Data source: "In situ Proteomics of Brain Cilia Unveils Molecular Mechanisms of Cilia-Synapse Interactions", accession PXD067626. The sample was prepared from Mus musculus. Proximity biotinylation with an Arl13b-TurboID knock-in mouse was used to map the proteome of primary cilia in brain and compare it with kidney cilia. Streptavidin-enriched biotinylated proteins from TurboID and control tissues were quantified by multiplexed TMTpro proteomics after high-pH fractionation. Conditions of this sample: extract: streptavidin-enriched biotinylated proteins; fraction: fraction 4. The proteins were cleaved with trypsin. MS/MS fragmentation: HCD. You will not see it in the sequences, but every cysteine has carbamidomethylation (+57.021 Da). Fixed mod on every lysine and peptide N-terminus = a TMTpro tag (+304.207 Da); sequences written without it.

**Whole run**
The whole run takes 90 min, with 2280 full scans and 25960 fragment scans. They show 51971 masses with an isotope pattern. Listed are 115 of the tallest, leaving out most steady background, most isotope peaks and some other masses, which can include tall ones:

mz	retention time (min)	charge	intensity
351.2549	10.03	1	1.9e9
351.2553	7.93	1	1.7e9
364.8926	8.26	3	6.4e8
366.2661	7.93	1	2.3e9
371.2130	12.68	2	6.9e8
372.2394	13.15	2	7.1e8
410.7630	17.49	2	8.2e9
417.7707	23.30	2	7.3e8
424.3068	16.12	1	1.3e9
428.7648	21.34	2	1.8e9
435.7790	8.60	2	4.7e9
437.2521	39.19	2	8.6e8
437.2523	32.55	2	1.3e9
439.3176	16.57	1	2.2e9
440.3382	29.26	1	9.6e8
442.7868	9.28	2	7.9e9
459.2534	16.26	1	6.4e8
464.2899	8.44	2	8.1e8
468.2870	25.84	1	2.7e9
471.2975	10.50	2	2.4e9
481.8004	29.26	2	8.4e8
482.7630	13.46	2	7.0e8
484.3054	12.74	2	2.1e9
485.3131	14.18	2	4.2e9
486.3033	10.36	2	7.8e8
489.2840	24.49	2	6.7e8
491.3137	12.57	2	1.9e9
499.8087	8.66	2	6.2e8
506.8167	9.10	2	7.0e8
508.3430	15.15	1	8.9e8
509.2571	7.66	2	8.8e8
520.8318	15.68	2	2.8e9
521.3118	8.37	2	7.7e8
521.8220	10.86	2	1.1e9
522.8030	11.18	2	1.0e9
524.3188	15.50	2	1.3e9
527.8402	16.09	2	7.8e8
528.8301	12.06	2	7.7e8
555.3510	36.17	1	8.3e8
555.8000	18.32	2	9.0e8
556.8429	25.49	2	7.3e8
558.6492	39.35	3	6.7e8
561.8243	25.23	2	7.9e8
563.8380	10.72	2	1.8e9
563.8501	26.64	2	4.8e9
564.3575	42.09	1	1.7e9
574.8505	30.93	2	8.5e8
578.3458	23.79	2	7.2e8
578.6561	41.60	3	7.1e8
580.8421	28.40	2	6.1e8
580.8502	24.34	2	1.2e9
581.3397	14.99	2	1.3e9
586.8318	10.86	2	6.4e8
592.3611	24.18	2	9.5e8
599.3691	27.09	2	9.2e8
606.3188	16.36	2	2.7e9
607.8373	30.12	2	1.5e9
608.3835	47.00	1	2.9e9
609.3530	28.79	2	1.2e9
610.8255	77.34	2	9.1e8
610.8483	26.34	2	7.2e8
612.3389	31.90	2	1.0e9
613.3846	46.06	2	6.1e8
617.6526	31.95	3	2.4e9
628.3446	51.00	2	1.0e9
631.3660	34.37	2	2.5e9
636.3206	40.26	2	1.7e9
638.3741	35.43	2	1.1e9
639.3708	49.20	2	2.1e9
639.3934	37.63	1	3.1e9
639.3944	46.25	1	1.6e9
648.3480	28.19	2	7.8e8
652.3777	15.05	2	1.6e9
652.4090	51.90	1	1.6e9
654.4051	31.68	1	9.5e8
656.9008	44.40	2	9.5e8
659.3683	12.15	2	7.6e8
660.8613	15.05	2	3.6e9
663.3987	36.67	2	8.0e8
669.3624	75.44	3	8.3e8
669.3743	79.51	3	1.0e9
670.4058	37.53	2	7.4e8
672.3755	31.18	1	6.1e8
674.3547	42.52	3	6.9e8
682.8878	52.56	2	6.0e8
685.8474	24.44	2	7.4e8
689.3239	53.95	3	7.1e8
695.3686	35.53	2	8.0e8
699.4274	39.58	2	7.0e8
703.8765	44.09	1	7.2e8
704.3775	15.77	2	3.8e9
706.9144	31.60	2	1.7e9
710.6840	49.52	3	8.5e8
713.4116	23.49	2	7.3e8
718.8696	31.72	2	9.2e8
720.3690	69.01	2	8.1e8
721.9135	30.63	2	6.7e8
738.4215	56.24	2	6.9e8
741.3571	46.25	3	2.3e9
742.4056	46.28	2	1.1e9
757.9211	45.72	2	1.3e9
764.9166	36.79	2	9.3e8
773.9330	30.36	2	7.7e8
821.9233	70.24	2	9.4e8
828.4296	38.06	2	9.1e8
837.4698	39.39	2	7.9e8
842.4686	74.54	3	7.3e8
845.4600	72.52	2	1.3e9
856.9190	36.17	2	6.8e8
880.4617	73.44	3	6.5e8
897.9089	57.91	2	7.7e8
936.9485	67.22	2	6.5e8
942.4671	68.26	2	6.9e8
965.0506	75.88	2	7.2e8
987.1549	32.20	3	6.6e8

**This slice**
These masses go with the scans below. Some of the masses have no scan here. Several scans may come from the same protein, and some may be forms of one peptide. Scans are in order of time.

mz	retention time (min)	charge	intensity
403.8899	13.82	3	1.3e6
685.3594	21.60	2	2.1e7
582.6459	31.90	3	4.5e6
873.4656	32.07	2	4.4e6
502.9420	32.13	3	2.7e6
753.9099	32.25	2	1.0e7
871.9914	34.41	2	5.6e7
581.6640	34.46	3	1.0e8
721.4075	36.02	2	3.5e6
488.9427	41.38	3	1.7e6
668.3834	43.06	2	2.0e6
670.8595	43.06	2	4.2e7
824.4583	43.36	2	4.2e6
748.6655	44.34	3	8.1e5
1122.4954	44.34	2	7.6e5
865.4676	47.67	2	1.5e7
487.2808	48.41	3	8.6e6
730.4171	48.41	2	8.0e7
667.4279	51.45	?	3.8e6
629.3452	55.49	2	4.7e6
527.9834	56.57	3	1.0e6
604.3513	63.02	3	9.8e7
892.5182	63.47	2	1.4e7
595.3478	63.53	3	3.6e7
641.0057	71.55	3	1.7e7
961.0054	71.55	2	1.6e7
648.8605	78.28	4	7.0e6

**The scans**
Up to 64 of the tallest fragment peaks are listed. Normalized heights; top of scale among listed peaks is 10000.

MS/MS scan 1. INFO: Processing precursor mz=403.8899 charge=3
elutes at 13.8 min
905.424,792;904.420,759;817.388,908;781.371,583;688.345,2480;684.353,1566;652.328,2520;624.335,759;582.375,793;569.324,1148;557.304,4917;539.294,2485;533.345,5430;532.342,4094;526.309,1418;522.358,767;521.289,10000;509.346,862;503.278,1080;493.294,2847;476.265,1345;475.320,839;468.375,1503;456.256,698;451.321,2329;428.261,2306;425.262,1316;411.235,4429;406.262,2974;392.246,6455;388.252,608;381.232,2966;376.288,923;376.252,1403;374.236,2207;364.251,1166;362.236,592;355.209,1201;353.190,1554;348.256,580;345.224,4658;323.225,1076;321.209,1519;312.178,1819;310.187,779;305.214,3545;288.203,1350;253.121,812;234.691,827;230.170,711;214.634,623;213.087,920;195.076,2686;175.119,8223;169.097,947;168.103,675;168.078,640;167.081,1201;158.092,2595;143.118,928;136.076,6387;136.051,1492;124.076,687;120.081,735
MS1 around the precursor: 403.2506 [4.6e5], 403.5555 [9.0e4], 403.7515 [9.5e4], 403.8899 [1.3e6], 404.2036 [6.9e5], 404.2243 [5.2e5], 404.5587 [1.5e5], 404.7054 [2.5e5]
Peak annotations:
| m/z | ion |
|---|---|
| 175.119 | y1 |
| 312.178 | y2 |
| 425.262 | y3 |
| 526.309 | y4 |
| 406.262 | b1 |
| 569.324 | b2 |
| 684.353 | b3 |
| 158.092 | y1-NH3 |
| 136.076 | imm Y |
| 305.214 | cleaved tag |
Possible sequences: {"TYDTLHR": "98%"}
Protein: Calcium-dependent secretion activator 2 (Cadps2, Q8BYR5)

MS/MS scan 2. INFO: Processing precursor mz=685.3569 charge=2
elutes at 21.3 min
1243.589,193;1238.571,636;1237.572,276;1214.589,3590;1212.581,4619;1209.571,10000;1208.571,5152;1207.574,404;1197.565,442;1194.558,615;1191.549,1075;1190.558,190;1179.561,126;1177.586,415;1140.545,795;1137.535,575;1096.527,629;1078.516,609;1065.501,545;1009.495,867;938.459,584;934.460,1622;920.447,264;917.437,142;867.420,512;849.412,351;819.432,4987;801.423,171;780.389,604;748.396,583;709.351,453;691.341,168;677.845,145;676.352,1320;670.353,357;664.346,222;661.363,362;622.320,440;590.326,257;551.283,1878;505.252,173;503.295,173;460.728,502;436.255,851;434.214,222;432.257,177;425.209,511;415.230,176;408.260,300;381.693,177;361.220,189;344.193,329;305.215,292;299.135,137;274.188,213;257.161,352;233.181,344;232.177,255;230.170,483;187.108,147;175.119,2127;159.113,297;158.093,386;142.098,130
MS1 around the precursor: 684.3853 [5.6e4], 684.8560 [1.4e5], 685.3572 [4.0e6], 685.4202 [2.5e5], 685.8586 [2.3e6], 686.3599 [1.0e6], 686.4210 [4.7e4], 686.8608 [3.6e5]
Peak annotations:
| m/z | ion |
|---|---|
| 175.119 | y1 |
| 274.188 | y2 |
| 361.220 | y3 |
| 432.257 | y4 |
| 503.295 | y5 |
| 590.326 | y6 |
| 661.363 | y7 |
| 748.396 | y8 |
| 819.432 | y9 |
| 934.460 | y10 |
| 436.255 | b1 |
| 551.283 | b2 |
| 622.320 | b3 |
| 709.351 | b4 |
| 780.389 | b5 |
| 867.420 | b6 |
| 938.459 | b7 |
| 1009.495 | b8 |
| 1096.527 | b9 |
| 158.093 | y1-NH3 |
| 257.161 | y2-NH3 |
| 344.193 | y3-NH3 |
| 415.230 | y4-NH3 |
| 801.423 | y9-H2O |
| 917.437 | y10-NH3 |
| 691.341 | b4-H2O |
| 849.412 | b6-H2O |
| 920.447 | b7-H2O |
| 1078.516 | b9-H2O |
| 1177.586 | b10-H2O |
| 408.260 | a1 |
| 676.352 | p-H2O++ |
| 159.113 | SV-CO internal |
| 187.108 | SV internal |
| 305.215 | cleaved tag |
Possible sequences: {"MDASASAASVR": "99%"}
Protein: Aflatoxin B1 aldehyde reductase member 2 (Akr7a2, Q8CG76)

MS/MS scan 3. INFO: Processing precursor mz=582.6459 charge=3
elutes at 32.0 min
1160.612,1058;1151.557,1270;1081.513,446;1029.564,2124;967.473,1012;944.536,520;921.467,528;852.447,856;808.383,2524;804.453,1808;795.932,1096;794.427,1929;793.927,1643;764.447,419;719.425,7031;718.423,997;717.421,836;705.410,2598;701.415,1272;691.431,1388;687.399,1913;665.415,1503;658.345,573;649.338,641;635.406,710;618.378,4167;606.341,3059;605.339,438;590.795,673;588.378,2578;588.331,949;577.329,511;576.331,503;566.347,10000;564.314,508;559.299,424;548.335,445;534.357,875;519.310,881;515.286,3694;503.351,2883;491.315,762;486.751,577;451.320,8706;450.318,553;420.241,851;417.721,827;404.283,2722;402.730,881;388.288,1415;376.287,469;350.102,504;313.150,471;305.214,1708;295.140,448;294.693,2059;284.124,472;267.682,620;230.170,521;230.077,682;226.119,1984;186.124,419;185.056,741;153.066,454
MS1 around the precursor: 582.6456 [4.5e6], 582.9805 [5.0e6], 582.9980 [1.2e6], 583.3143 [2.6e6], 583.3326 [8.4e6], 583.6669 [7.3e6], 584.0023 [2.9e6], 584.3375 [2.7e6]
Peak annotations:
| m/z | ion |
|---|---|
| 451.320 | y1 |
| 566.347 | y2 |
| 665.415 | y3 |
| 404.283 | b1 |
| 503.351 | b2 |
| 618.378 | b3 |
| 705.410 | b4 |
| 852.447 | b5 |
| 967.473 | b6 |
| 1081.513 | b7 |
| 548.335 | y2-H2O |
| 687.399 | b4-H2O |
| 376.287 | a1 |
| 350.102 | DSM(ox) internal |
| 305.214 | cleaved tag |
Possible sequences: {"VVDSM(ox)DNVDK": "99%"}
Protein: Large ribosomal subunit protein uL29m (Mrpl47, Q8K2Y7)

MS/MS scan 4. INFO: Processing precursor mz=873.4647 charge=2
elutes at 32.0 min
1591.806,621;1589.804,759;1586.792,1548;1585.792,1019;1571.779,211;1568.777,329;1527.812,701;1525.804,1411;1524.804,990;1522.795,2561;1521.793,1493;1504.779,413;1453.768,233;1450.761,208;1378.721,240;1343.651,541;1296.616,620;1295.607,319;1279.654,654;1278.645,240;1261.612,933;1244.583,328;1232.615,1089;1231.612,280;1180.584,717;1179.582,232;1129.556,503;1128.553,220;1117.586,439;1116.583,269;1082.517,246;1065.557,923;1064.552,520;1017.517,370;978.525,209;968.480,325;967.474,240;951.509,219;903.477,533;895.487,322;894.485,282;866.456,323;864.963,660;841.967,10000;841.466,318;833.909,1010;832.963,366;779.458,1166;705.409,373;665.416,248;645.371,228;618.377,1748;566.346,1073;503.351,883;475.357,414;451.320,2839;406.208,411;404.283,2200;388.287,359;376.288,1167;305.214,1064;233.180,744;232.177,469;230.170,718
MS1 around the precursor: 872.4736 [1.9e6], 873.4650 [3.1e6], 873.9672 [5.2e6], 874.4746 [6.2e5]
The same neutral mass as scan 3, in a different charge state and at about the same time. Shared peaks include scan 3's b1, b2, b3, b4, b6, y1, y2 and y3.
Peak annotations:
| m/z | ion |
|---|---|
| 451.320 | y1 |
| 566.346 | y2 |
| 665.416 | y3 |
| 779.458 | y4 |
| 894.485 | y5 |
| 1128.553 | y7 |
| 404.283 | b1 |
| 503.351 | b2 |
| 618.377 | b3 |
| 705.409 | b4 |
| 967.474 | b6 |
| 1180.584 | b8 |
| 1295.607 | b9 |
| 1064.552 | y7-CH4SO |
| 1179.582 | y8-CH4SO |
| 1278.645 | y9-CH4SO |
| 903.477 | b6-CH4SO |
| 1017.517 | b7-CH4SO |
| 1116.583 | b8-CH4SO |
| 1231.612 | b9-CH4SO |
| 376.288 | a1 |
| 475.357 | a2 |
| 841.466 | p-CH4SO++ |
| 305.214 | cleaved tag |
| 895.487 | y5 isotope |
Possible sequences: {"VVDSM(ox)DNVDK": "99%"}
Protein: Large ribosomal subunit protein uL29m (Mrpl47, Q8K2Y7)

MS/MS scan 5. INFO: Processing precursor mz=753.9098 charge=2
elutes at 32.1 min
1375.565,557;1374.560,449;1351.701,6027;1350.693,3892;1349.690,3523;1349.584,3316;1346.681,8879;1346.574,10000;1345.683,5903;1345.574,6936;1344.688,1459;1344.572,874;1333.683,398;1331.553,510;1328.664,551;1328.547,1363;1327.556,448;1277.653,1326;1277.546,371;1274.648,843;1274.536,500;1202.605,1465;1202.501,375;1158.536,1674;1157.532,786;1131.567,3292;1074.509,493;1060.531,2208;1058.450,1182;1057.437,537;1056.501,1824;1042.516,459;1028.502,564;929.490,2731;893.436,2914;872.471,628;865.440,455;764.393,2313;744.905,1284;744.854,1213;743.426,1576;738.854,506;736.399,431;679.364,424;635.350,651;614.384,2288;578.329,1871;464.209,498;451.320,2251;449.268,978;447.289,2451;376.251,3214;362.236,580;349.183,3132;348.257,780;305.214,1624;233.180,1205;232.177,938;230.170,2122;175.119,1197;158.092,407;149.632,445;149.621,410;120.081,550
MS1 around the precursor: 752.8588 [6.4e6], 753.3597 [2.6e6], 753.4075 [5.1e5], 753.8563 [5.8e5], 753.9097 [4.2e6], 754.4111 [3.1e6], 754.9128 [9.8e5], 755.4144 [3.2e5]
Peak annotations:
| m/z | ion |
|---|---|
| 451.320 | y1 |
| 614.384 | y2 |
| 743.426 | y3 |
| 872.471 | y4 |
| 929.490 | y5 |
| 1060.531 | y6 |
| 1131.567 | y7 |
| 376.251 | b1 |
| 447.289 | b2 |
| 578.329 | b3 |
| 635.350 | b4 |
| 764.393 | b5 |
| 893.436 | b6 |
| 1056.501 | b7 |
| 1042.516 | y6-H2O |
| 348.257 | a1 |
| 736.399 | a5 |
| 865.440 | a6 |
| 1028.502 | a7 |
| 744.905 | p-H2O++ |
| 305.214 | cleaved tag |
Possible sequences: {"AAMGEEYK": "99%"}
Protein: Tryptophan--tRNA ligase, cytoplasmic (Wars1, P32921)

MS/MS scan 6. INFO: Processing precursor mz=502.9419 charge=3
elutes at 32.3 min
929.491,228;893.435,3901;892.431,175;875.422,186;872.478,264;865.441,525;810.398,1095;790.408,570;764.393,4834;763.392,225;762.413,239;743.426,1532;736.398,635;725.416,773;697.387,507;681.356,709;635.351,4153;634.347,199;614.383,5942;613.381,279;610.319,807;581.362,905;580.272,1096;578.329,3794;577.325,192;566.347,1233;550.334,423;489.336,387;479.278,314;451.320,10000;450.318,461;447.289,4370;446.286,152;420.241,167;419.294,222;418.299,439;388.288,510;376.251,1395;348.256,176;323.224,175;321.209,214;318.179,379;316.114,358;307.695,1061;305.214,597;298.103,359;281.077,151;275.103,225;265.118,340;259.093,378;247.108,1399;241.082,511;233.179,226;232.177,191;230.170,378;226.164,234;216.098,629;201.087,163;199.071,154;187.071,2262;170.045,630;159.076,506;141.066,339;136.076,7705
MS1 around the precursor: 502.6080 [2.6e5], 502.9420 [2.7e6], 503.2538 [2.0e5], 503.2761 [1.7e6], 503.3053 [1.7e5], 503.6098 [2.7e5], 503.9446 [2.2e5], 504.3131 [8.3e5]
The same neutral mass as scan 5, at another charge and at about the same time. Recurring here: that scan's b3, b4, b5, b6, y1, y2, y3 and y5.
Peak annotations:
| m/z | ion |
|---|---|
| 451.320 | y1 |
| 226.164 | y1++ |
| 614.383 | y2 |
| 307.695 | y2++ |
| 743.426 | y3 |
| 929.491 | y5 |
| 376.251 | b1 |
| 447.289 | b2 |
| 578.329 | b3 |
| 635.351 | b4 |
| 764.393 | b5 |
| 893.435 | b6 |
| 725.416 | y3-H2O |
| 875.422 | b6-H2O |
| 348.256 | a1 |
| 419.294 | a2 |
| 550.334 | a3 |
| 736.398 | a5 |
| 865.441 | a6 |
| 159.076 | GE-CO internal |
| 187.071 | GE internal |
| 241.082 | EE-H2O internal |
| 259.093 | EE internal |
| 298.103 | GEE-H2O internal |
| 316.114 | GEE internal |
| 136.076 | imm Y |
| 305.214 | cleaved tag |
Possible sequences: {"AAMGEEYK": "99%"}
Protein: Tryptophan--tRNA ligase, cytoplasmic (Wars1, P32921)

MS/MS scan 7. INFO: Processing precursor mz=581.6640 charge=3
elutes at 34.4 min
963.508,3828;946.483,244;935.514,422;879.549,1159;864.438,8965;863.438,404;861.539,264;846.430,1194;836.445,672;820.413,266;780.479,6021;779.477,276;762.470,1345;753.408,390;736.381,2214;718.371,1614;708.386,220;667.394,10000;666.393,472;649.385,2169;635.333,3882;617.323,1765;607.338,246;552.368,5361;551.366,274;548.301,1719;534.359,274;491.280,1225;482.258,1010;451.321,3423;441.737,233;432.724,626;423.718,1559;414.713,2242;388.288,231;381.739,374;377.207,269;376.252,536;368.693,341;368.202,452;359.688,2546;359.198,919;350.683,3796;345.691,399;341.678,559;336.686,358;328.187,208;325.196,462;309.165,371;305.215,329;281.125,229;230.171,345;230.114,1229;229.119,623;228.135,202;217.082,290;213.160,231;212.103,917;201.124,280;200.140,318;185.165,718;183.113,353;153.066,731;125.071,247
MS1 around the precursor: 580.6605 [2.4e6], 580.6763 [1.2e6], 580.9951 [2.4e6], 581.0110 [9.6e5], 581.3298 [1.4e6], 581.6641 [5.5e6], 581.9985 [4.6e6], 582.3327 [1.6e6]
Peak annotations:
| m/z | ion |
|---|---|
| 451.321 | y1 |
| 552.368 | y2 |
| 667.394 | y3 |
| 780.479 | y4 |
| 879.549 | y5 |
| 376.252 | b1 |
| 491.280 | b2 |
| 548.301 | b3 |
| 635.333 | b4 |
| 736.381 | b5 |
| 864.438 | b6 |
| 963.508 | b7 |
| 534.359 | y2-H2O |
| 649.385 | y3-H2O |
| 325.196 | y3-H2O++ |
| 762.470 | y4-H2O |
| 381.739 | y4-H2O++ |
| 861.539 | y5-H2O |
| 617.323 | b4-H2O |
| 718.371 | b5-H2O |
| 846.430 | b6-H2O |
| 946.483 | b7-NH3 |
| 607.338 | a4 |
| 708.386 | a5 |
| 836.445 | a6 |
| 935.514 | a7 |
| 185.165 | VI-CO internal |
| 200.140 | QV-CO internal |
| 201.124 | ID-CO internal |
| 212.103 | TQ-H2O internal |
| 213.160 | VI internal |
| 217.082 | DT internal |
| 228.135 | QV internal |
| 229.119 | ID internal |
| 230.114 | TQ internal |
| 328.187 | VID internal |
| 305.215 | cleaved tag |
Possible sequences: {"ADGSTQVIDTK": "99%"}
Protein: Dihydrolipoyl dehydrogenase, mitochondrial (Dld, O08749)

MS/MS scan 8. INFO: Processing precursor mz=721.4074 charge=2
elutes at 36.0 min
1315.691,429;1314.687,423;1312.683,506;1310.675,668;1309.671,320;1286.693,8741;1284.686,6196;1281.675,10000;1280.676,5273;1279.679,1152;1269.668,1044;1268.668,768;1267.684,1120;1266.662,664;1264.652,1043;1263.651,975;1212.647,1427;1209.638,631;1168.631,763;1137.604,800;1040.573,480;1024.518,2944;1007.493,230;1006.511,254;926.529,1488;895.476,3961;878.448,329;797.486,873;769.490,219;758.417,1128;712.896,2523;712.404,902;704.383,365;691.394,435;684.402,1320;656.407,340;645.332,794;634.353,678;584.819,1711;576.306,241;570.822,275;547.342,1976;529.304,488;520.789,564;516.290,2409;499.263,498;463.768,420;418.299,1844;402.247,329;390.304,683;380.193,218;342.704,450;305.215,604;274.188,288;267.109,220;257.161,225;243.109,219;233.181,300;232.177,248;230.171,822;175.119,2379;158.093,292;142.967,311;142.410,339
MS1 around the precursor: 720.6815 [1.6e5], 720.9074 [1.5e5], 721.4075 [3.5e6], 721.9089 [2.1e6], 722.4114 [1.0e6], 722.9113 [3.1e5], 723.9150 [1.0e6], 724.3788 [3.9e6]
Peak annotations:
| m/z | ion |
|---|---|
| 175.119 | y1 |
| 274.188 | y2 |
| 402.247 | y3 |
| 516.290 | y4 |
| 645.332 | y5 |
| 758.417 | y6 |
| 895.476 | y7 |
| 1024.518 | y8 |
| 418.299 | b1 |
| 547.342 | b2 |
| 684.402 | b3 |
| 797.486 | b4 |
| 926.529 | b5 |
| 463.768 | b5++ |
| 1040.573 | b6 |
| 520.789 | b6++ |
| 1168.631 | b7 |
| 584.819 | b7++ |
| 634.353 | b8++ |
| 158.093 | y1-NH3 |
| 257.161 | y2-NH3 |
| 499.263 | y4-NH3 |
| 878.448 | y7-NH3 |
| 1006.511 | y8-H2O |
| 1007.493 | y8-NH3 |
| 576.306 | b7-NH3++ |
| 390.304 | a1 |
| 656.407 | a3 |
| 769.490 | a4 |
| 712.404 | p-H2O++ |
| 712.896 | p-NH3++ |
| 243.109 | NQ internal |
| 267.109 | EH internal |
| 380.193 | EHL internal |
| 305.215 | cleaved tag |
Possible sequences: {"LEHLENQVR": "99%"}
Protein: BRI3-binding protein (Bri3bp, Q8BXV2)

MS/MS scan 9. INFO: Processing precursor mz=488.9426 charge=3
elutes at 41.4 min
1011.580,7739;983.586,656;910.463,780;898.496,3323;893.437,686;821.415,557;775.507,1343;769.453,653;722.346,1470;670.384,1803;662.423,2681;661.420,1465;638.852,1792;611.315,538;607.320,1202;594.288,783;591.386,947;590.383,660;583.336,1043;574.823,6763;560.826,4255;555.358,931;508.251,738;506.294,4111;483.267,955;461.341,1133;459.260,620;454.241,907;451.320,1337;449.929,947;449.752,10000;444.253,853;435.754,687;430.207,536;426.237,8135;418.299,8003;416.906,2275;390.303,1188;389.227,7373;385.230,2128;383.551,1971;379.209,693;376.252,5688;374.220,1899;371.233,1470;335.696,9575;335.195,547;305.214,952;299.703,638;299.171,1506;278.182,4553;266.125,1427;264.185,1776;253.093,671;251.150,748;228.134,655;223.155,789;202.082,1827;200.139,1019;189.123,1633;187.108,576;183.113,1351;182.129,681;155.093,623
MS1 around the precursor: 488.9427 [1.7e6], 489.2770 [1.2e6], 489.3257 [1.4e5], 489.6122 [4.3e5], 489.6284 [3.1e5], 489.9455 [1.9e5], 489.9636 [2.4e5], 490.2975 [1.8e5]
Peak annotations:
| m/z | ion |
|---|---|
| 189.123 | y2 |
| 454.241 | y4 |
| 910.463 | y8 |
| 418.299 | b1 |
| 555.358 | b2 |
| 278.182 | b2++ |
| 670.384 | b3 |
| 335.696 | b3++ |
| 769.453 | b4 |
| 385.230 | b4++ |
| 898.496 | b5 |
| 449.752 | b5++ |
| 1011.580 | b6 |
| 506.294 | b6++ |
| 574.823 | b7++ |
| 638.852 | b8++ |
| 299.171 | y3-H2O |
| 893.437 | y8-NH3 |
| 390.303 | a1 |
| 983.586 | a6 |
| 483.267 | p-NH3+++ |
| 200.139 | QV-CO internal |
| 223.155 | LH-CO internal |
| 228.134 | QV internal |
| 251.150 | LH internal |
| 253.093 | HD internal |
| 266.125 | HQ internal |
| 379.209 | LHQ internal |
| 508.251 | ELHQ internal |
| 305.214 | cleaved tag |
Possible sequences: {"LHDVELHQVA": "99%"}
Protein: Guanine nucleotide-binding protein subunit beta-5 (Gnb5, P62881)

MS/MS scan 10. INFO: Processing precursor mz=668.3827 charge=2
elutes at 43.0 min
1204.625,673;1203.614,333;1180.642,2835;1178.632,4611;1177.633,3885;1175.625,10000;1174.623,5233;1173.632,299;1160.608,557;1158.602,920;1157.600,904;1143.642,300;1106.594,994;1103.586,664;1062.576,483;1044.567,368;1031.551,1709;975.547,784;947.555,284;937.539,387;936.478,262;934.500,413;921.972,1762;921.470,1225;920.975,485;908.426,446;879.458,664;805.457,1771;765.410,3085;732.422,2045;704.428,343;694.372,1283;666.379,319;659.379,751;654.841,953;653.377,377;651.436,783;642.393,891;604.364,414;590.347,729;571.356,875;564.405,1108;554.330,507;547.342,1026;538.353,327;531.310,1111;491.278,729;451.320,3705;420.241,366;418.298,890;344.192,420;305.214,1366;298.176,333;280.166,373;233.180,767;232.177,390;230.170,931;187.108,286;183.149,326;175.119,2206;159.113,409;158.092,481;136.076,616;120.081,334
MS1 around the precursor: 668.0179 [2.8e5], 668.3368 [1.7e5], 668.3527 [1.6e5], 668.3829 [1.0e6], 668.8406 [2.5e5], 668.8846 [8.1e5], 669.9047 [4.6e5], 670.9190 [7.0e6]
Peak annotations:
| m/z | ion |
|---|---|
| 175.119 | y1 |
| 571.356 | y5 |
| 642.393 | y6 |
| 805.457 | y7 |
| 934.500 | y8 |
| 531.310 | b2 |
| 694.372 | b3 |
| 765.410 | b4 |
| 975.547 | b6 |
| 1062.576 | b7 |
| 158.092 | y1-NH3 |
| 344.192 | y3-NH3 |
| 554.330 | y5-NH3 |
| 1044.567 | b7-H2O |
| 1143.642 | b8-H2O |
| 666.379 | a3 |
| 947.555 | a6 |
| 659.379 | p-H2O++ |
| 280.166 | PIS-H2O internal |
| 298.176 | PIS internal |
| 136.076 | imm Y |
| 305.214 | cleaved tag |
Possible sequences: {"PEYAPISVR": "99%"}
Protein: EPM2A-interacting protein 1 (Epm2aip1, Q8VEH5)

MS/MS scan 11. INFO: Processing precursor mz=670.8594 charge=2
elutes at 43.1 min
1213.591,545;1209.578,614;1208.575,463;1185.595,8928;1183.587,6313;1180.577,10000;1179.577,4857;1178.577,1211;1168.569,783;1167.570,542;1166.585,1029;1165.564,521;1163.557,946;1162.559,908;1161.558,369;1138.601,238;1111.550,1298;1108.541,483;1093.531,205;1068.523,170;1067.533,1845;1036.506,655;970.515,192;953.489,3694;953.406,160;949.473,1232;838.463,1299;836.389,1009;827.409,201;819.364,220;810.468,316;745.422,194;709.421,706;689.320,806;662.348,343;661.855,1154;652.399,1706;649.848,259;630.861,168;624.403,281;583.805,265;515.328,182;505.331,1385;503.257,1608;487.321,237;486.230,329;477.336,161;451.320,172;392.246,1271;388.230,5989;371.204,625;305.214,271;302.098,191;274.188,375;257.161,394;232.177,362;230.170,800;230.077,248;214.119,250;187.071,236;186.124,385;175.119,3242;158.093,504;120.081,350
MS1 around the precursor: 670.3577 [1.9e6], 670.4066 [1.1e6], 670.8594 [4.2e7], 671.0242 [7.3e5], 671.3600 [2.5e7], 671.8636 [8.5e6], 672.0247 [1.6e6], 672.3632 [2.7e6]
Peak annotations:
| m/z | ion |
|---|---|
| 175.119 | y1 |
| 274.188 | y2 |
| 388.230 | y3 |
| 503.257 | y4 |
| 689.320 | y6 |
| 836.389 | y7 |
| 949.473 | y8 |
| 392.246 | b1 |
| 505.331 | b2 |
| 652.399 | b3 |
| 709.421 | b4 |
| 838.463 | b5 |
| 953.489 | b6 |
| 1067.533 | b7 |
| 158.093 | y1-NH3 |
| 257.161 | y2-NH3 |
| 371.204 | y3-NH3 |
| 486.230 | y4-NH3 |
| 819.364 | y7-NH3 |
| 487.321 | b2-H2O |
| 477.336 | a2 |
| 624.403 | a3 |
| 810.468 | a5 |
| 661.855 | p-H2O++ |
| 662.348 | p-NH3++ |
| 186.124 | NV-CO internal |
| 187.071 | GE internal |
| 214.119 | NV internal |
| 230.077 | DN internal |
| 302.098 | GED internal |
| 120.081 | imm F |
| 305.214 | cleaved tag |
Possible sequences: {"SLFGEDNVR": "99%"}
Protein: BRI3-binding protein (Bri3bp, Q8BXV2)

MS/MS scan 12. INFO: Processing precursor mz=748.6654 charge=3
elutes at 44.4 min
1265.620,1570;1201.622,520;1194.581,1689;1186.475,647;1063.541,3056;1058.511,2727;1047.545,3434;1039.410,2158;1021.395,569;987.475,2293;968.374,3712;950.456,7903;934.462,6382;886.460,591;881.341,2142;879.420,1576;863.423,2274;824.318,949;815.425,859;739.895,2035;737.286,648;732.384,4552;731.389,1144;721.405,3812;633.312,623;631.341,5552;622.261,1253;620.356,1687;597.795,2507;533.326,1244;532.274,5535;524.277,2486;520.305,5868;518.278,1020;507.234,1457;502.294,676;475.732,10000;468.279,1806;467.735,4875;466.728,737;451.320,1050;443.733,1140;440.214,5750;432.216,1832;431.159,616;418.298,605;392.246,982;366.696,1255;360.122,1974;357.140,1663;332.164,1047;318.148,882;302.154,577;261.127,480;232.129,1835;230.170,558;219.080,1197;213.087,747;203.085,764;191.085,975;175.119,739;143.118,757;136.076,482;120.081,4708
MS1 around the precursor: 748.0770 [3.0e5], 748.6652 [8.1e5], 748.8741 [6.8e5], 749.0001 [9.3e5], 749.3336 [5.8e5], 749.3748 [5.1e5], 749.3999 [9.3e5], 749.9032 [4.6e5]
Peak annotations:
| m/z | ion |
|---|---|
| 175.119 | y1 |
| 507.234 | y4 |
| 622.261 | y5 |
| 737.286 | y6 |
| 824.318 | y7 |
| 881.341 | y8 |
| 968.374 | y9 |
| 1039.410 | y10 |
| 1186.475 | y11 |
| 468.279 | b1 |
| 631.341 | b2 |
| 815.425 | b4 |
| 987.475 | b6 |
| 1058.511 | b7 |
| 1021.395 | y10-H2O |
| 357.140 | PSGD internal |
| 120.081 | imm F |
| 136.076 | imm Y |
Possible sequences: {"YYPSGDAFASGSDDATCR": "99%"}
Protein: Guanine nucleotide-binding protein subunit beta-5 (Gnb5, P62881)

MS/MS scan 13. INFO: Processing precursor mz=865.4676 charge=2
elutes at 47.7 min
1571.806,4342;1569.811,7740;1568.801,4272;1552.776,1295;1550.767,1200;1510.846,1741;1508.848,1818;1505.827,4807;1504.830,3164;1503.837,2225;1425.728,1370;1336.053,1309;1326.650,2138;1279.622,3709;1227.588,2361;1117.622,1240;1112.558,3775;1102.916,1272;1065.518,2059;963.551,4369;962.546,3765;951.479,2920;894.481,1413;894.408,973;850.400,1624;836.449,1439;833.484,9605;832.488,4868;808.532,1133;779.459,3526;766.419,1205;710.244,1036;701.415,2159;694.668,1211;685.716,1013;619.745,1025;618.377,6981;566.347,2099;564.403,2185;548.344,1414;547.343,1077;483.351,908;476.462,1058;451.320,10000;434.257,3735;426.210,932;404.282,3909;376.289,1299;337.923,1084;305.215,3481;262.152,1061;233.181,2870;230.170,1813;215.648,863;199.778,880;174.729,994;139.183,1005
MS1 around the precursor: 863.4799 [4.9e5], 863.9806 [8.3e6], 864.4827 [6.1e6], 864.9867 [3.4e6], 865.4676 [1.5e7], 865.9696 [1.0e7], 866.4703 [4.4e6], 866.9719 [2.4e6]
Against scan 4, this peptide measures about 15.99 Da lighter. Shared peaks include scan 4's b1, b3, y1, y2, y4 and y5. Moved by the same mass: that scan's b6 to 951.479, b9 to 1279.622, y7 to 1112.558.
Peak annotations:
| m/z | ion |
|---|---|
| 451.320 | y1 |
| 566.347 | y2 |
| 779.459 | y4 |
| 894.481 | y5 |
| 1112.558 | y7 |
| 1227.588 | y8 |
| 1326.650 | y9 |
| 404.282 | b1 |
| 618.377 | b3 |
| 836.449 | b5 |
| 951.479 | b6 |
| 1065.518 | b7 |
| 1279.622 | b9 |
| 376.289 | a1 |
| 305.215 | cleaved tag |
Possible sequences: {"VVDSMDNVDK": "99%"}
Protein: Large ribosomal subunit protein uL29m (Mrpl47, Q8K2Y7)

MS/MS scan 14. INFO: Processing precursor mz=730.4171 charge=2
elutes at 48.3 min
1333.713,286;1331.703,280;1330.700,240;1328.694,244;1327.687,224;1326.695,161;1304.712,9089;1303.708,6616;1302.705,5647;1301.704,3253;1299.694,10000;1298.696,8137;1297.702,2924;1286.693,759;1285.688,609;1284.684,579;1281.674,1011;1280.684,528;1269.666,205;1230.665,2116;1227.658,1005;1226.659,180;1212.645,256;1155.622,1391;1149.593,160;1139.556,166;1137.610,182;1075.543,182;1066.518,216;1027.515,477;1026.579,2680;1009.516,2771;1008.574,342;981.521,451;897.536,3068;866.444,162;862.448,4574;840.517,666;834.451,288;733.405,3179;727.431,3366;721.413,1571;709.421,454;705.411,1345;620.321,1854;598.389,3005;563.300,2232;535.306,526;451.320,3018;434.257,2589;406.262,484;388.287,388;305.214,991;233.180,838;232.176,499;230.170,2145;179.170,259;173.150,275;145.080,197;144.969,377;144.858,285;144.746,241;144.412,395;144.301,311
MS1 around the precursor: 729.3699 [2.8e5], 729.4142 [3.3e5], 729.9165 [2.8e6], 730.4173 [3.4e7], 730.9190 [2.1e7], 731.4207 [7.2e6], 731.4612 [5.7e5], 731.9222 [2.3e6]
Peak annotations:
| m/z | ion |
|---|---|
| 451.320 | y1 |
| 598.389 | y2 |
| 727.431 | y3 |
| 840.517 | y4 |
| 897.536 | y5 |
| 1026.579 | y6 |
| 434.257 | b1 |
| 563.300 | b2 |
| 620.321 | b3 |
| 733.405 | b4 |
| 862.448 | b5 |
| 1009.516 | b6 |
| 709.421 | y3-H2O |
| 1008.574 | y6-H2O |
| 406.262 | a1 |
| 535.306 | a2 |
| 705.411 | a4 |
| 834.451 | a5 |
| 981.521 | a6 |
| 721.413 | p-H2O++ |
| 305.214 | cleaved tag |
Possible sequences: {"EEGIEFK": "99%"}
Protein: Dihydrolipoyl dehydrogenase, mitochondrial (Dld, O08749)

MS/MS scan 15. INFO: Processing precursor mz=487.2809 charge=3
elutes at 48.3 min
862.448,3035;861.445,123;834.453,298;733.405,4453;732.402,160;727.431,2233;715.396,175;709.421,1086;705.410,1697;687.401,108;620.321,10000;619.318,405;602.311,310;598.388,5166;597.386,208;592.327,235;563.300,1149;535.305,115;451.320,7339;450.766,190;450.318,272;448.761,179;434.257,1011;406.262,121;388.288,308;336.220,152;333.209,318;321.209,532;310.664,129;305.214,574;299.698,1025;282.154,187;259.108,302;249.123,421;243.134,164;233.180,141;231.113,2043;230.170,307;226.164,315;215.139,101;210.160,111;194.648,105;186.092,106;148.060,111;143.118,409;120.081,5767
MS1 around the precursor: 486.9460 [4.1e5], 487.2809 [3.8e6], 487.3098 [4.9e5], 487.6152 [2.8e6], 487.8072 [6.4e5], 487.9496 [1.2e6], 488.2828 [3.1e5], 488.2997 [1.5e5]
The same neutral mass as scan 14, in a different charge state and at about the same time. The peaks in common include scan 14's b1, b2, b3, b4, b5, y1, y2 and y3.
Peak annotations:
| m/z | ion |
|---|---|
| 451.320 | y1 |
| 226.164 | y1++ |
| 598.388 | y2 |
| 299.698 | y2++ |
| 727.431 | y3 |
| 434.257 | b1 |
| 563.300 | b2 |
| 620.321 | b3 |
| 733.405 | b4 |
| 862.448 | b5 |
| 709.421 | y3-H2O |
| 602.311 | b3-H2O |
| 715.396 | b4-H2O |
| 406.262 | a1 |
| 535.305 | a2 |
| 592.327 | a3 |
| 705.410 | a4 |
| 834.453 | a5 |
| 215.139 | IE-CO internal |
| 243.134 | IE internal |
| 120.081 | imm F |
| 305.214 | cleaved tag |
Possible sequences: {"EEGIEFK": "99%"}
Protein: Dihydrolipoyl dehydrogenase, mitochondrial (Dld, O08749)

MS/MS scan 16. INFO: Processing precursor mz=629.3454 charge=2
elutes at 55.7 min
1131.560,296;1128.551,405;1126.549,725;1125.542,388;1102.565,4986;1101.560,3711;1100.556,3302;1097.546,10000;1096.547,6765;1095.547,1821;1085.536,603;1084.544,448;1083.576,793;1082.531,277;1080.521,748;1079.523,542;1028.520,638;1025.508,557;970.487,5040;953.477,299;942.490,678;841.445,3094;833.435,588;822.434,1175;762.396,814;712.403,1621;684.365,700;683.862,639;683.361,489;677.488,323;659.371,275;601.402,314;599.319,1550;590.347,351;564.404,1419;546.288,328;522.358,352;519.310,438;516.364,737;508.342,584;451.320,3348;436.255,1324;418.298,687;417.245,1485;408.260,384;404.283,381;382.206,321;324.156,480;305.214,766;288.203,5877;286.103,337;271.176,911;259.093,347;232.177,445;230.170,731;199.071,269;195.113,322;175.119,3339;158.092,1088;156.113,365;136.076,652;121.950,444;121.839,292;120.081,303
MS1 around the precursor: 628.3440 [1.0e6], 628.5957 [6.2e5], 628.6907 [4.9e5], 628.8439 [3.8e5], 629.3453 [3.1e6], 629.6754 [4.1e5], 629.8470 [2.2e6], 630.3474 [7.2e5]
Peak annotations:
| m/z | ion |
|---|---|
| 175.119 | y1 |
| 288.203 | y2 |
| 417.245 | y3 |
| 546.288 | y4 |
| 659.371 | y5 |
| 822.434 | y6 |
| 436.255 | b1 |
| 599.319 | b2 |
| 712.403 | b3 |
| 841.445 | b4 |
| 970.487 | b5 |
| 1083.576 | b6 |
| 158.092 | y1-NH3 |
| 271.176 | y2-NH3 |
| 408.260 | a1 |
| 942.490 | a5 |
| 136.076 | imm Y |
| 305.214 | cleaved tag |
Possible sequences: {"MYIEELR": "99%"}
Protein: Calcium-dependent secretion activator 2 (Cadps2, Q8BYR5)

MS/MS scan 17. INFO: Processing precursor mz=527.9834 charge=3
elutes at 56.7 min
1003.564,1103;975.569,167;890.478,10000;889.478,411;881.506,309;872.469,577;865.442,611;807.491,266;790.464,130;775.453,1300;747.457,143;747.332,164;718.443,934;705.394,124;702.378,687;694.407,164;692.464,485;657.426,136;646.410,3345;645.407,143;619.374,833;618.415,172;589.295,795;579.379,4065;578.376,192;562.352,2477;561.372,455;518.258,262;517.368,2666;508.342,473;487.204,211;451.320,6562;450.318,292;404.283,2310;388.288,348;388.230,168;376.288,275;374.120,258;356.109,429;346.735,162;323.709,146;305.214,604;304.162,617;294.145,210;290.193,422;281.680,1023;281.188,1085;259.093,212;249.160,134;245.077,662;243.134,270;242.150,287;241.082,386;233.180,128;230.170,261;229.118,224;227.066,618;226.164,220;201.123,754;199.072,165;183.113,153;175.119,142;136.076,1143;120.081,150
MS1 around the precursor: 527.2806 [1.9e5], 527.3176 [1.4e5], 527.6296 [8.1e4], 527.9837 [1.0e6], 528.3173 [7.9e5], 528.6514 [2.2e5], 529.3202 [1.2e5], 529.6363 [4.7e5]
Peak annotations:
| m/z | ion |
|---|---|
| 451.320 | y1 |
| 226.164 | y1++ |
| 579.379 | y2 |
| 290.193 | y2++ |
| 692.464 | y3 |
| 346.735 | y3++ |
| 807.491 | y4 |
| 404.283 | b1 |
| 517.368 | b2 |
| 646.410 | b3 |
| 775.453 | b4 |
| 890.478 | b5 |
| 1003.564 | b6 |
| 561.372 | y2-H2O |
| 562.352 | y2-NH3 |
| 281.680 | y2-NH3++ |
| 790.464 | y4-NH3 |
| 872.469 | b5-H2O |
| 376.288 | a1 |
| 618.415 | a3 |
| 747.457 | a4 |
| 975.569 | a6 |
| 201.123 | DL-CO internal |
| 227.066 | ED-H2O internal |
| 229.118 | DL internal |
| 241.082 | EE-H2O internal |
| 242.150 | LQ internal |
| 243.134 | LE internal |
| 245.077 | ED internal |
| 259.093 | EE internal |
| 356.109 | EED-H2O internal |
| 374.120 | EED internal |
| 487.204 | LEED internal |
| 305.214 | cleaved tag |
Possible sequences: {"VLEEDLQK": "99%"}
Protein: 8-oxo-dGDP phosphatase NUDT18 (Nudt18, Q3U2V3)

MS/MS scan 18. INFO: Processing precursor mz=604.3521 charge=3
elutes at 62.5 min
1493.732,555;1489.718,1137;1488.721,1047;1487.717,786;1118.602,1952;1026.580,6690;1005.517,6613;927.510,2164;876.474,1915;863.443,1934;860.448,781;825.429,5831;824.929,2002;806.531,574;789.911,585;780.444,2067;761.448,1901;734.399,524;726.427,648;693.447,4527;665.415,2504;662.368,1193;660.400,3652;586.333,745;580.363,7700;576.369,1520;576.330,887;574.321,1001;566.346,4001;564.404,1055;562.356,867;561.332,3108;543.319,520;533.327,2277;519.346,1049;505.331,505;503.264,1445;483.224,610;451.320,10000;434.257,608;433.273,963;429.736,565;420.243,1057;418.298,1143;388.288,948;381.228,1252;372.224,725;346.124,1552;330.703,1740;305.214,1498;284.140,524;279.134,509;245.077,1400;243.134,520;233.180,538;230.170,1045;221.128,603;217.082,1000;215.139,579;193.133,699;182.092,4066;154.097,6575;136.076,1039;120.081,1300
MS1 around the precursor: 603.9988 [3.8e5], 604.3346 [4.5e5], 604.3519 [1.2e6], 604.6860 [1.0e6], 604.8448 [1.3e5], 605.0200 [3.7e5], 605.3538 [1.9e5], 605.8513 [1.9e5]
Peak annotations:
| m/z | ion |
|---|---|
| 451.320 | y1 |
| 580.363 | y2 |
| 693.447 | y3 |
| 806.531 | y4 |
| 576.330 | y7++ |
| 433.273 | b1 |
| 561.332 | b2 |
| 660.400 | b3 |
| 761.448 | b4 |
| 876.474 | b5 |
| 1005.517 | b6 |
| 1118.602 | b7 |
| 562.356 | y2-H2O |
| 543.319 | b2-H2O |
| 346.124 | TDE internal |
| 305.214 | cleaved tag |
Possible sequences: {"QQVTDELLEK": "99%"}
Protein: F-box/LRR-repeat protein 17 (Fbxl17, Q9QZN1)

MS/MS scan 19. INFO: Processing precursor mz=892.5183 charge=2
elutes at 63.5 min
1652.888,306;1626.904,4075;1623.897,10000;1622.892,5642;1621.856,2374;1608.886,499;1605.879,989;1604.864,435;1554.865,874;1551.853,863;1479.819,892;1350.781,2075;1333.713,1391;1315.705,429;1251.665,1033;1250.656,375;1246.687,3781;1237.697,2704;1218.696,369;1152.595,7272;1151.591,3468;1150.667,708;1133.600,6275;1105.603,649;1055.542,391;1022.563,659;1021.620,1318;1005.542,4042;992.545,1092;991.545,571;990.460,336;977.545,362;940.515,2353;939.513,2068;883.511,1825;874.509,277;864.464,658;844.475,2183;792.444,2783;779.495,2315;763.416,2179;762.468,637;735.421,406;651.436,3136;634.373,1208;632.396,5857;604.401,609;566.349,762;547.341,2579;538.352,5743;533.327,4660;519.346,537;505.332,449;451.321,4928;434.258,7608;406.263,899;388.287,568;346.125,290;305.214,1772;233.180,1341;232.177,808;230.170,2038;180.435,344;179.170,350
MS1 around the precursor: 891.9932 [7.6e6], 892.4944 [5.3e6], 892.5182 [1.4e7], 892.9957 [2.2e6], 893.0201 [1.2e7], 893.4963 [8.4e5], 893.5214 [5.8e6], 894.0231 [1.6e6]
Peak annotations:
| m/z | ion |
|---|---|
| 451.321 | y1 |
| 538.352 | y2 |
| 651.436 | y3 |
| 779.495 | y4 |
| 1021.620 | y6 |
| 1150.667 | y7 |
| 1237.697 | y8 |
| 1350.781 | y9 |
| 434.258 | b1 |
| 547.341 | b2 |
| 634.373 | b3 |
| 763.416 | b4 |
| 1005.542 | b6 |
| 1133.600 | b7 |
| 1246.687 | b8 |
| 1333.713 | b9 |
| 762.468 | y4-NH3 |
| 1315.705 | b9-H2O |
| 406.263 | a1 |
| 519.346 | a2 |
| 735.421 | a4 |
| 977.545 | a6 |
| 1105.603 | a7 |
| 1218.696 | a8 |
| 883.511 | p-H2O++ |
| 346.125 | SEE internal |
| 305.214 | cleaved tag |
Possible sequences: {"EISEELQISK": "99%"}
Protein: EPM2A-interacting protein 1 (Epm2aip1, Q8VEH5)
Likely co-fragmented peptide: EVVPDFPEDK (2+), giving b2 533.327, y2 566.349, b3 632.396, y4 792.444, b5 844.475, y5 939.513, b6 991.545, y7 1151.591, y8 1250.656

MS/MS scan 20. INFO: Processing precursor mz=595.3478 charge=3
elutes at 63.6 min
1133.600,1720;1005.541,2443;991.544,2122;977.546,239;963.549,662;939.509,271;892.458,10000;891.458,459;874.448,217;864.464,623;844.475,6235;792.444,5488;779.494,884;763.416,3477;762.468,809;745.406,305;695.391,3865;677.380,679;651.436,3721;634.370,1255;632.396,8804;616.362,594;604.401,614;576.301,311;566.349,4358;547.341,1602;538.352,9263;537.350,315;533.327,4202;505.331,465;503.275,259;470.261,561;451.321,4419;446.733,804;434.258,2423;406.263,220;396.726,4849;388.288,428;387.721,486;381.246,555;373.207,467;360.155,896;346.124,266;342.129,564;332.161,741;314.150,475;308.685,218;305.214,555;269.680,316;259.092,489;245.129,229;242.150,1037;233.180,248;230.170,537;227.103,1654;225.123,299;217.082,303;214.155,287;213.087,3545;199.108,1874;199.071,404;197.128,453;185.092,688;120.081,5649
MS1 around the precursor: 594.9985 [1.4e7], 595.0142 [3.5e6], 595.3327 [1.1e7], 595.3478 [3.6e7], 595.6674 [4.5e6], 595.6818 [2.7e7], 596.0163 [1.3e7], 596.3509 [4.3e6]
Same neutral mass as scan 19, in a different charge state and at about the same time. Recurring here: that scan's b3, b4, b6, b7, y1, y2, y3 and y4.
Peak annotations:
| m/z | ion |
|---|---|
| 451.321 | y1 |
| 538.352 | y2 |
| 269.680 | y2++ |
| 651.436 | y3 |
| 779.494 | y4 |
| 434.258 | b1 |
| 547.341 | b2 |
| 634.370 | b3 |
| 763.416 | b4 |
| 892.458 | b5 |
| 1005.541 | b6 |
| 1133.600 | b7 |
| 762.468 | y4-NH3 |
| 381.246 | y4-H2O++ |
| 616.362 | b3-H2O |
| 745.406 | b4-H2O |
| 874.448 | b5-H2O |
| 406.263 | a1 |
| 864.464 | a5 |
| 977.546 | a6 |
| 346.124 | SEE internal |
| 305.214 | cleaved tag |
Possible sequences: {"EISEELQISK": "99%"}
Protein: EPM2A-interacting protein 1 (Epm2aip1, Q8VEH5)

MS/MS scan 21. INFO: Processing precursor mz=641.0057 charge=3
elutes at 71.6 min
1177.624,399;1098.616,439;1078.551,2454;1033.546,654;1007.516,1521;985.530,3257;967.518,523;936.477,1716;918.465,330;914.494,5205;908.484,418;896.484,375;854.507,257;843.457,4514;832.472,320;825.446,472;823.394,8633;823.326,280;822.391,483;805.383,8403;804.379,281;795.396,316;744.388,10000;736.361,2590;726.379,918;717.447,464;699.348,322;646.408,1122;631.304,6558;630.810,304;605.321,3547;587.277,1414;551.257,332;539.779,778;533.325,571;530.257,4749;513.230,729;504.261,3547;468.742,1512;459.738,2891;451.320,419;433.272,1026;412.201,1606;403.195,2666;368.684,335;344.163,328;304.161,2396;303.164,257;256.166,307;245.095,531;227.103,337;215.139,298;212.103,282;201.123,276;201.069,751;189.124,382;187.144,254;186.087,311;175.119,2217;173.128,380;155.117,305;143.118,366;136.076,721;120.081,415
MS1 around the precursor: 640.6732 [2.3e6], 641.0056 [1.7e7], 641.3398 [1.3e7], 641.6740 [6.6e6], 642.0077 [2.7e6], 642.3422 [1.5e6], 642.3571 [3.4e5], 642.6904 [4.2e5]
Peak annotations:
| m/z | ion |
|---|---|
| 175.119 | y1 |
| 304.161 | y2 |
| 530.257 | y4 |
| 631.304 | y5 |
| 744.388 | y6 |
| 843.457 | y7 |
| 914.494 | y8 |
| 985.530 | y9 |
| 1098.616 | y10 |
| 433.272 | b1 |
| 605.321 | b3 |
| 736.361 | b4 |
| 823.394 | b5 |
| 936.477 | b6 |
| 1007.516 | b7 |
| 1078.551 | b8 |
| 1177.624 | b9 |
| 513.230 | y4-NH3 |
| 726.379 | y6-H2O |
| 825.446 | y7-H2O |
| 896.484 | y8-H2O |
| 967.518 | y9-H2O |
| 805.383 | b5-H2O |
| 918.465 | b6-H2O |
| 795.396 | a5 |
| 908.484 | a6 |
| 173.128 | SL-CO internal |
| 187.144 | LT-CO internal |
| 201.123 | SL internal |
| 215.139 | LT internal |
| 227.103 | PE internal |
| 256.166 | LAA internal |
Possible sequences: {"QGDMSLAAVLTPEER": "99%"}
Protein: EPM2A-interacting protein 1 (Epm2aip1, Q8VEH5)

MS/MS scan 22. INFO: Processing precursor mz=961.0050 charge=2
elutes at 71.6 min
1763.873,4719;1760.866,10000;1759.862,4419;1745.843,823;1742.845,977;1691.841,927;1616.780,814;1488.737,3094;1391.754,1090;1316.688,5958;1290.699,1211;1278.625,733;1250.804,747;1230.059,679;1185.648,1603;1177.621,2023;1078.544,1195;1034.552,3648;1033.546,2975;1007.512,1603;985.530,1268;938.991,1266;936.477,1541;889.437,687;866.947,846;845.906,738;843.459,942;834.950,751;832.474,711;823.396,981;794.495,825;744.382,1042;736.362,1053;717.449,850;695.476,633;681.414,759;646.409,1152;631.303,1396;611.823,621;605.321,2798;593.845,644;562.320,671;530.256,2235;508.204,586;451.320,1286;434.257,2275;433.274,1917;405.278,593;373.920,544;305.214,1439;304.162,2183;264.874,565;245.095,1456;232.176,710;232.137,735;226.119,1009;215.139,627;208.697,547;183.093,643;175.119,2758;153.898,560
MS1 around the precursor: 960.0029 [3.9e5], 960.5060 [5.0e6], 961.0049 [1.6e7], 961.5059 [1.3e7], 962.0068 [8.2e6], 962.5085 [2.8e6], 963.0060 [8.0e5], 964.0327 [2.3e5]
The same neutral mass as scan 21, in a different charge state and at about the same time. Recurring here: scan 21's b9, y1, y2, y4, y5, y6, y7 and y9.
Peak annotations:
| m/z | ion |
|---|---|
| 175.119 | y1 |
| 304.162 | y2 |
| 530.256 | y4 |
| 631.303 | y5 |
| 744.382 | y6 |
| 843.459 | y7 |
| 985.530 | y9 |
| 1185.648 | y11 |
| 1316.688 | y12 |
| 1488.737 | y14 |
| 433.274 | b1 |
| 605.321 | b3 |
| 736.362 | b4 |
| 823.396 | b5 |
| 936.477 | b6 |
| 1007.512 | b7 |
| 1078.544 | b8 |
| 1177.621 | b9 |
| 1290.699 | b10 |
| 1391.754 | b11 |
| 405.278 | a1 |
| 215.139 | LT internal |
| 305.214 | cleaved tag |
Possible sequences: {"QGDMSLAAVLTPEER": "99%"}
Protein: EPM2A-interacting protein 1 (Epm2aip1, Q8VEH5)

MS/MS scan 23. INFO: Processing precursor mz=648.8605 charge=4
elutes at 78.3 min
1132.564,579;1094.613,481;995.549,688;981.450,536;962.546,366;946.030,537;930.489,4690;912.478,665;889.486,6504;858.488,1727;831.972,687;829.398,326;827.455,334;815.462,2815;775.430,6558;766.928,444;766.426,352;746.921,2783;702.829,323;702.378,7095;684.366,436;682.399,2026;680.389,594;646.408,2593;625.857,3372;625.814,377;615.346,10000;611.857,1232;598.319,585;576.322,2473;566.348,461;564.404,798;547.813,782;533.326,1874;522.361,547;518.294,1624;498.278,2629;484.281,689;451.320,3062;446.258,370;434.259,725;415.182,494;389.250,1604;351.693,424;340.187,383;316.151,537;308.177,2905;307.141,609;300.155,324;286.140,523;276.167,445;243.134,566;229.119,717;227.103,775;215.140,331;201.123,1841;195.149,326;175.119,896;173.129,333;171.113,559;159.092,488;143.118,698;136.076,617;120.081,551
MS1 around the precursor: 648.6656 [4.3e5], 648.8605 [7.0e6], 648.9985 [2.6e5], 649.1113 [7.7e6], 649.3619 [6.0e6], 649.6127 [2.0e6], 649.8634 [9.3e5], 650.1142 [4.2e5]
Peak annotations:
| m/z | ion |
|---|---|
| 175.119 | y1 |
| 276.167 | y2 |
| 389.250 | y3 |
| 518.294 | y4 |
| 615.346 | y5 |
| 308.177 | y5++ |
| 702.378 | y6 |
| 351.693 | y6++ |
| 815.462 | y7 |
| 930.489 | y8 |
| 434.259 | b1 |
| 533.326 | b2 |
| 646.408 | b3 |
| 858.488 | b5 |
| 995.549 | b6 |
| 498.278 | b6++ |
| 1094.613 | b7 |
| 547.813 | b7++ |
| 576.322 | b8++ |
| 625.857 | b9++ |
| 682.399 | b10++ |
| 746.921 | b11++ |
| 775.430 | b12++ |
| 831.972 | b13++ |
| 889.486 | b14++ |
| 946.030 | b15++ |
| 598.319 | y5-NH3 |
| 684.366 | y6-H2O |
| 912.478 | y8-H2O |
| 766.426 | b12-H2O++ |
| 143.118 | GI-CO internal |
| 171.113 | GI internal |
| 173.129 | LS-CO internal |
| 201.123 | LS internal |
| 215.140 | IT internal |
| 227.103 | PE internal |
| 229.119 | ID internal |
| 243.134 | LE internal |
| 286.140 | GID internal |
| 300.155 | LEG internal |
| 316.151 | DLS internal |
| 340.187 | PEI internal |
| 415.182 | EGID internal |
| 766.928 | b12-H2O++ isotope |
Possible sequences: {"EVLPDHVGVLEGIDLSPEITR": "99%"}
Protein: EPM2A-interacting protein 1 (Epm2aip1, Q8VEH5)

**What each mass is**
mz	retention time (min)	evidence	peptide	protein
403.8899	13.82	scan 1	TYDTLHR	Cadps2
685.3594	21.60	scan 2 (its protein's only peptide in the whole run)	MDASASAASVR	Akr7a2 (rests on one peptide)
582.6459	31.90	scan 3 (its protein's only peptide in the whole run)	VVDSM(ox)DNVDK	Mrpl47 (rests on one peptide)
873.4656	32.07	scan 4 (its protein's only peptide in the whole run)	VVDSM(ox)DNVDK	Mrpl47 (rests on one peptide)
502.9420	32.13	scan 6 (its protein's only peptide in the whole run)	AAMGEEYK	Wars1 (rests on one peptide)
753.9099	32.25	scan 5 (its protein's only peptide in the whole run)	AAMGEEYK	Wars1 (rests on one peptide)
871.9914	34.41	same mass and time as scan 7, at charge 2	ADGSTQVIDTK	Dld
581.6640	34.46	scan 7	ADGSTQVIDTK	Dld
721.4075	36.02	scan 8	LEHLENQVR	Bri3bp
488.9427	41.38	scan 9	LHDVELHQVA	Gnb5
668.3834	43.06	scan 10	PEYAPISVR	Epm2aip1
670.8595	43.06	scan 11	SLFGEDNVR	Bri3bp
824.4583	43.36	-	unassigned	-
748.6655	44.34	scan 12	YYPSGDAFASGSDDATCR	Gnb5
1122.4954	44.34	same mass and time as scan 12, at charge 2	YYPSGDAFASGSDDATCR	Gnb5
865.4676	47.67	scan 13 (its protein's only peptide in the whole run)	VVDSMDNVDK	Mrpl47 (rests on one peptide)
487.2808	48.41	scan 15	EEGIEFK	Dld
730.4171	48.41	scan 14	EEGIEFK	Dld
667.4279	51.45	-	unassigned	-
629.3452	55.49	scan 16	MYIEELR	Cadps2
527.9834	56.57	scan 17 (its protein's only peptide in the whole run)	VLEEDLQK	Nudt18 (rests on one peptide)
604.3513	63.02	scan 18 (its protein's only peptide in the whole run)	QQVTDELLEK	Fbxl17 (rests on one peptide)
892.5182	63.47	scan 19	EISEELQISK	Epm2aip1
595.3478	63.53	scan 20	EISEELQISK	Epm2aip1
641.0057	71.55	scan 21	QGDMSLAAVLTPEER	Epm2aip1
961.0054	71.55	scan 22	QGDMSLAAVLTPEER	Epm2aip1
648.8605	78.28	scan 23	EVLPDHVGVLEGIDLSPEITR	Epm2aip1

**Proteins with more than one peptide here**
- Scans 1 and 16: 2 peptides of Calcium-dependent secretion activator 2 (Cadps2, Q8BYR5). These scans cover residues 307-313 and 1260-1266 of its 1297 residues.
- Scans 7, 14 and 15: 2 peptides of Dihydrolipoyl dehydrogenase, mitochondrial (Dld, O08749). These scans cover residues 167-177 and 411-417 of its 509 residues.
- Scans 8 and 11: 2 peptides of BRI3-binding protein (Bri3bp, Q8BXV2). These scans cover residues 65-73 and 226-234 of its 253 residues.
- Scans 9 and 12: 2 peptides of Guanine nucleotide-binding protein subunit beta-5 (Gnb5, P62881). These scans cover residues 75-84 and 289-306 of its 395 residues.
- Scans 10, 19, 20, 21, 22 and 23: 4 peptides of EPM2A-interacting protein 1 (Epm2aip1, Q8VEH5). These scans cover residues 83-97, 132-152, 394-403 and 497-505 of its 606 residues.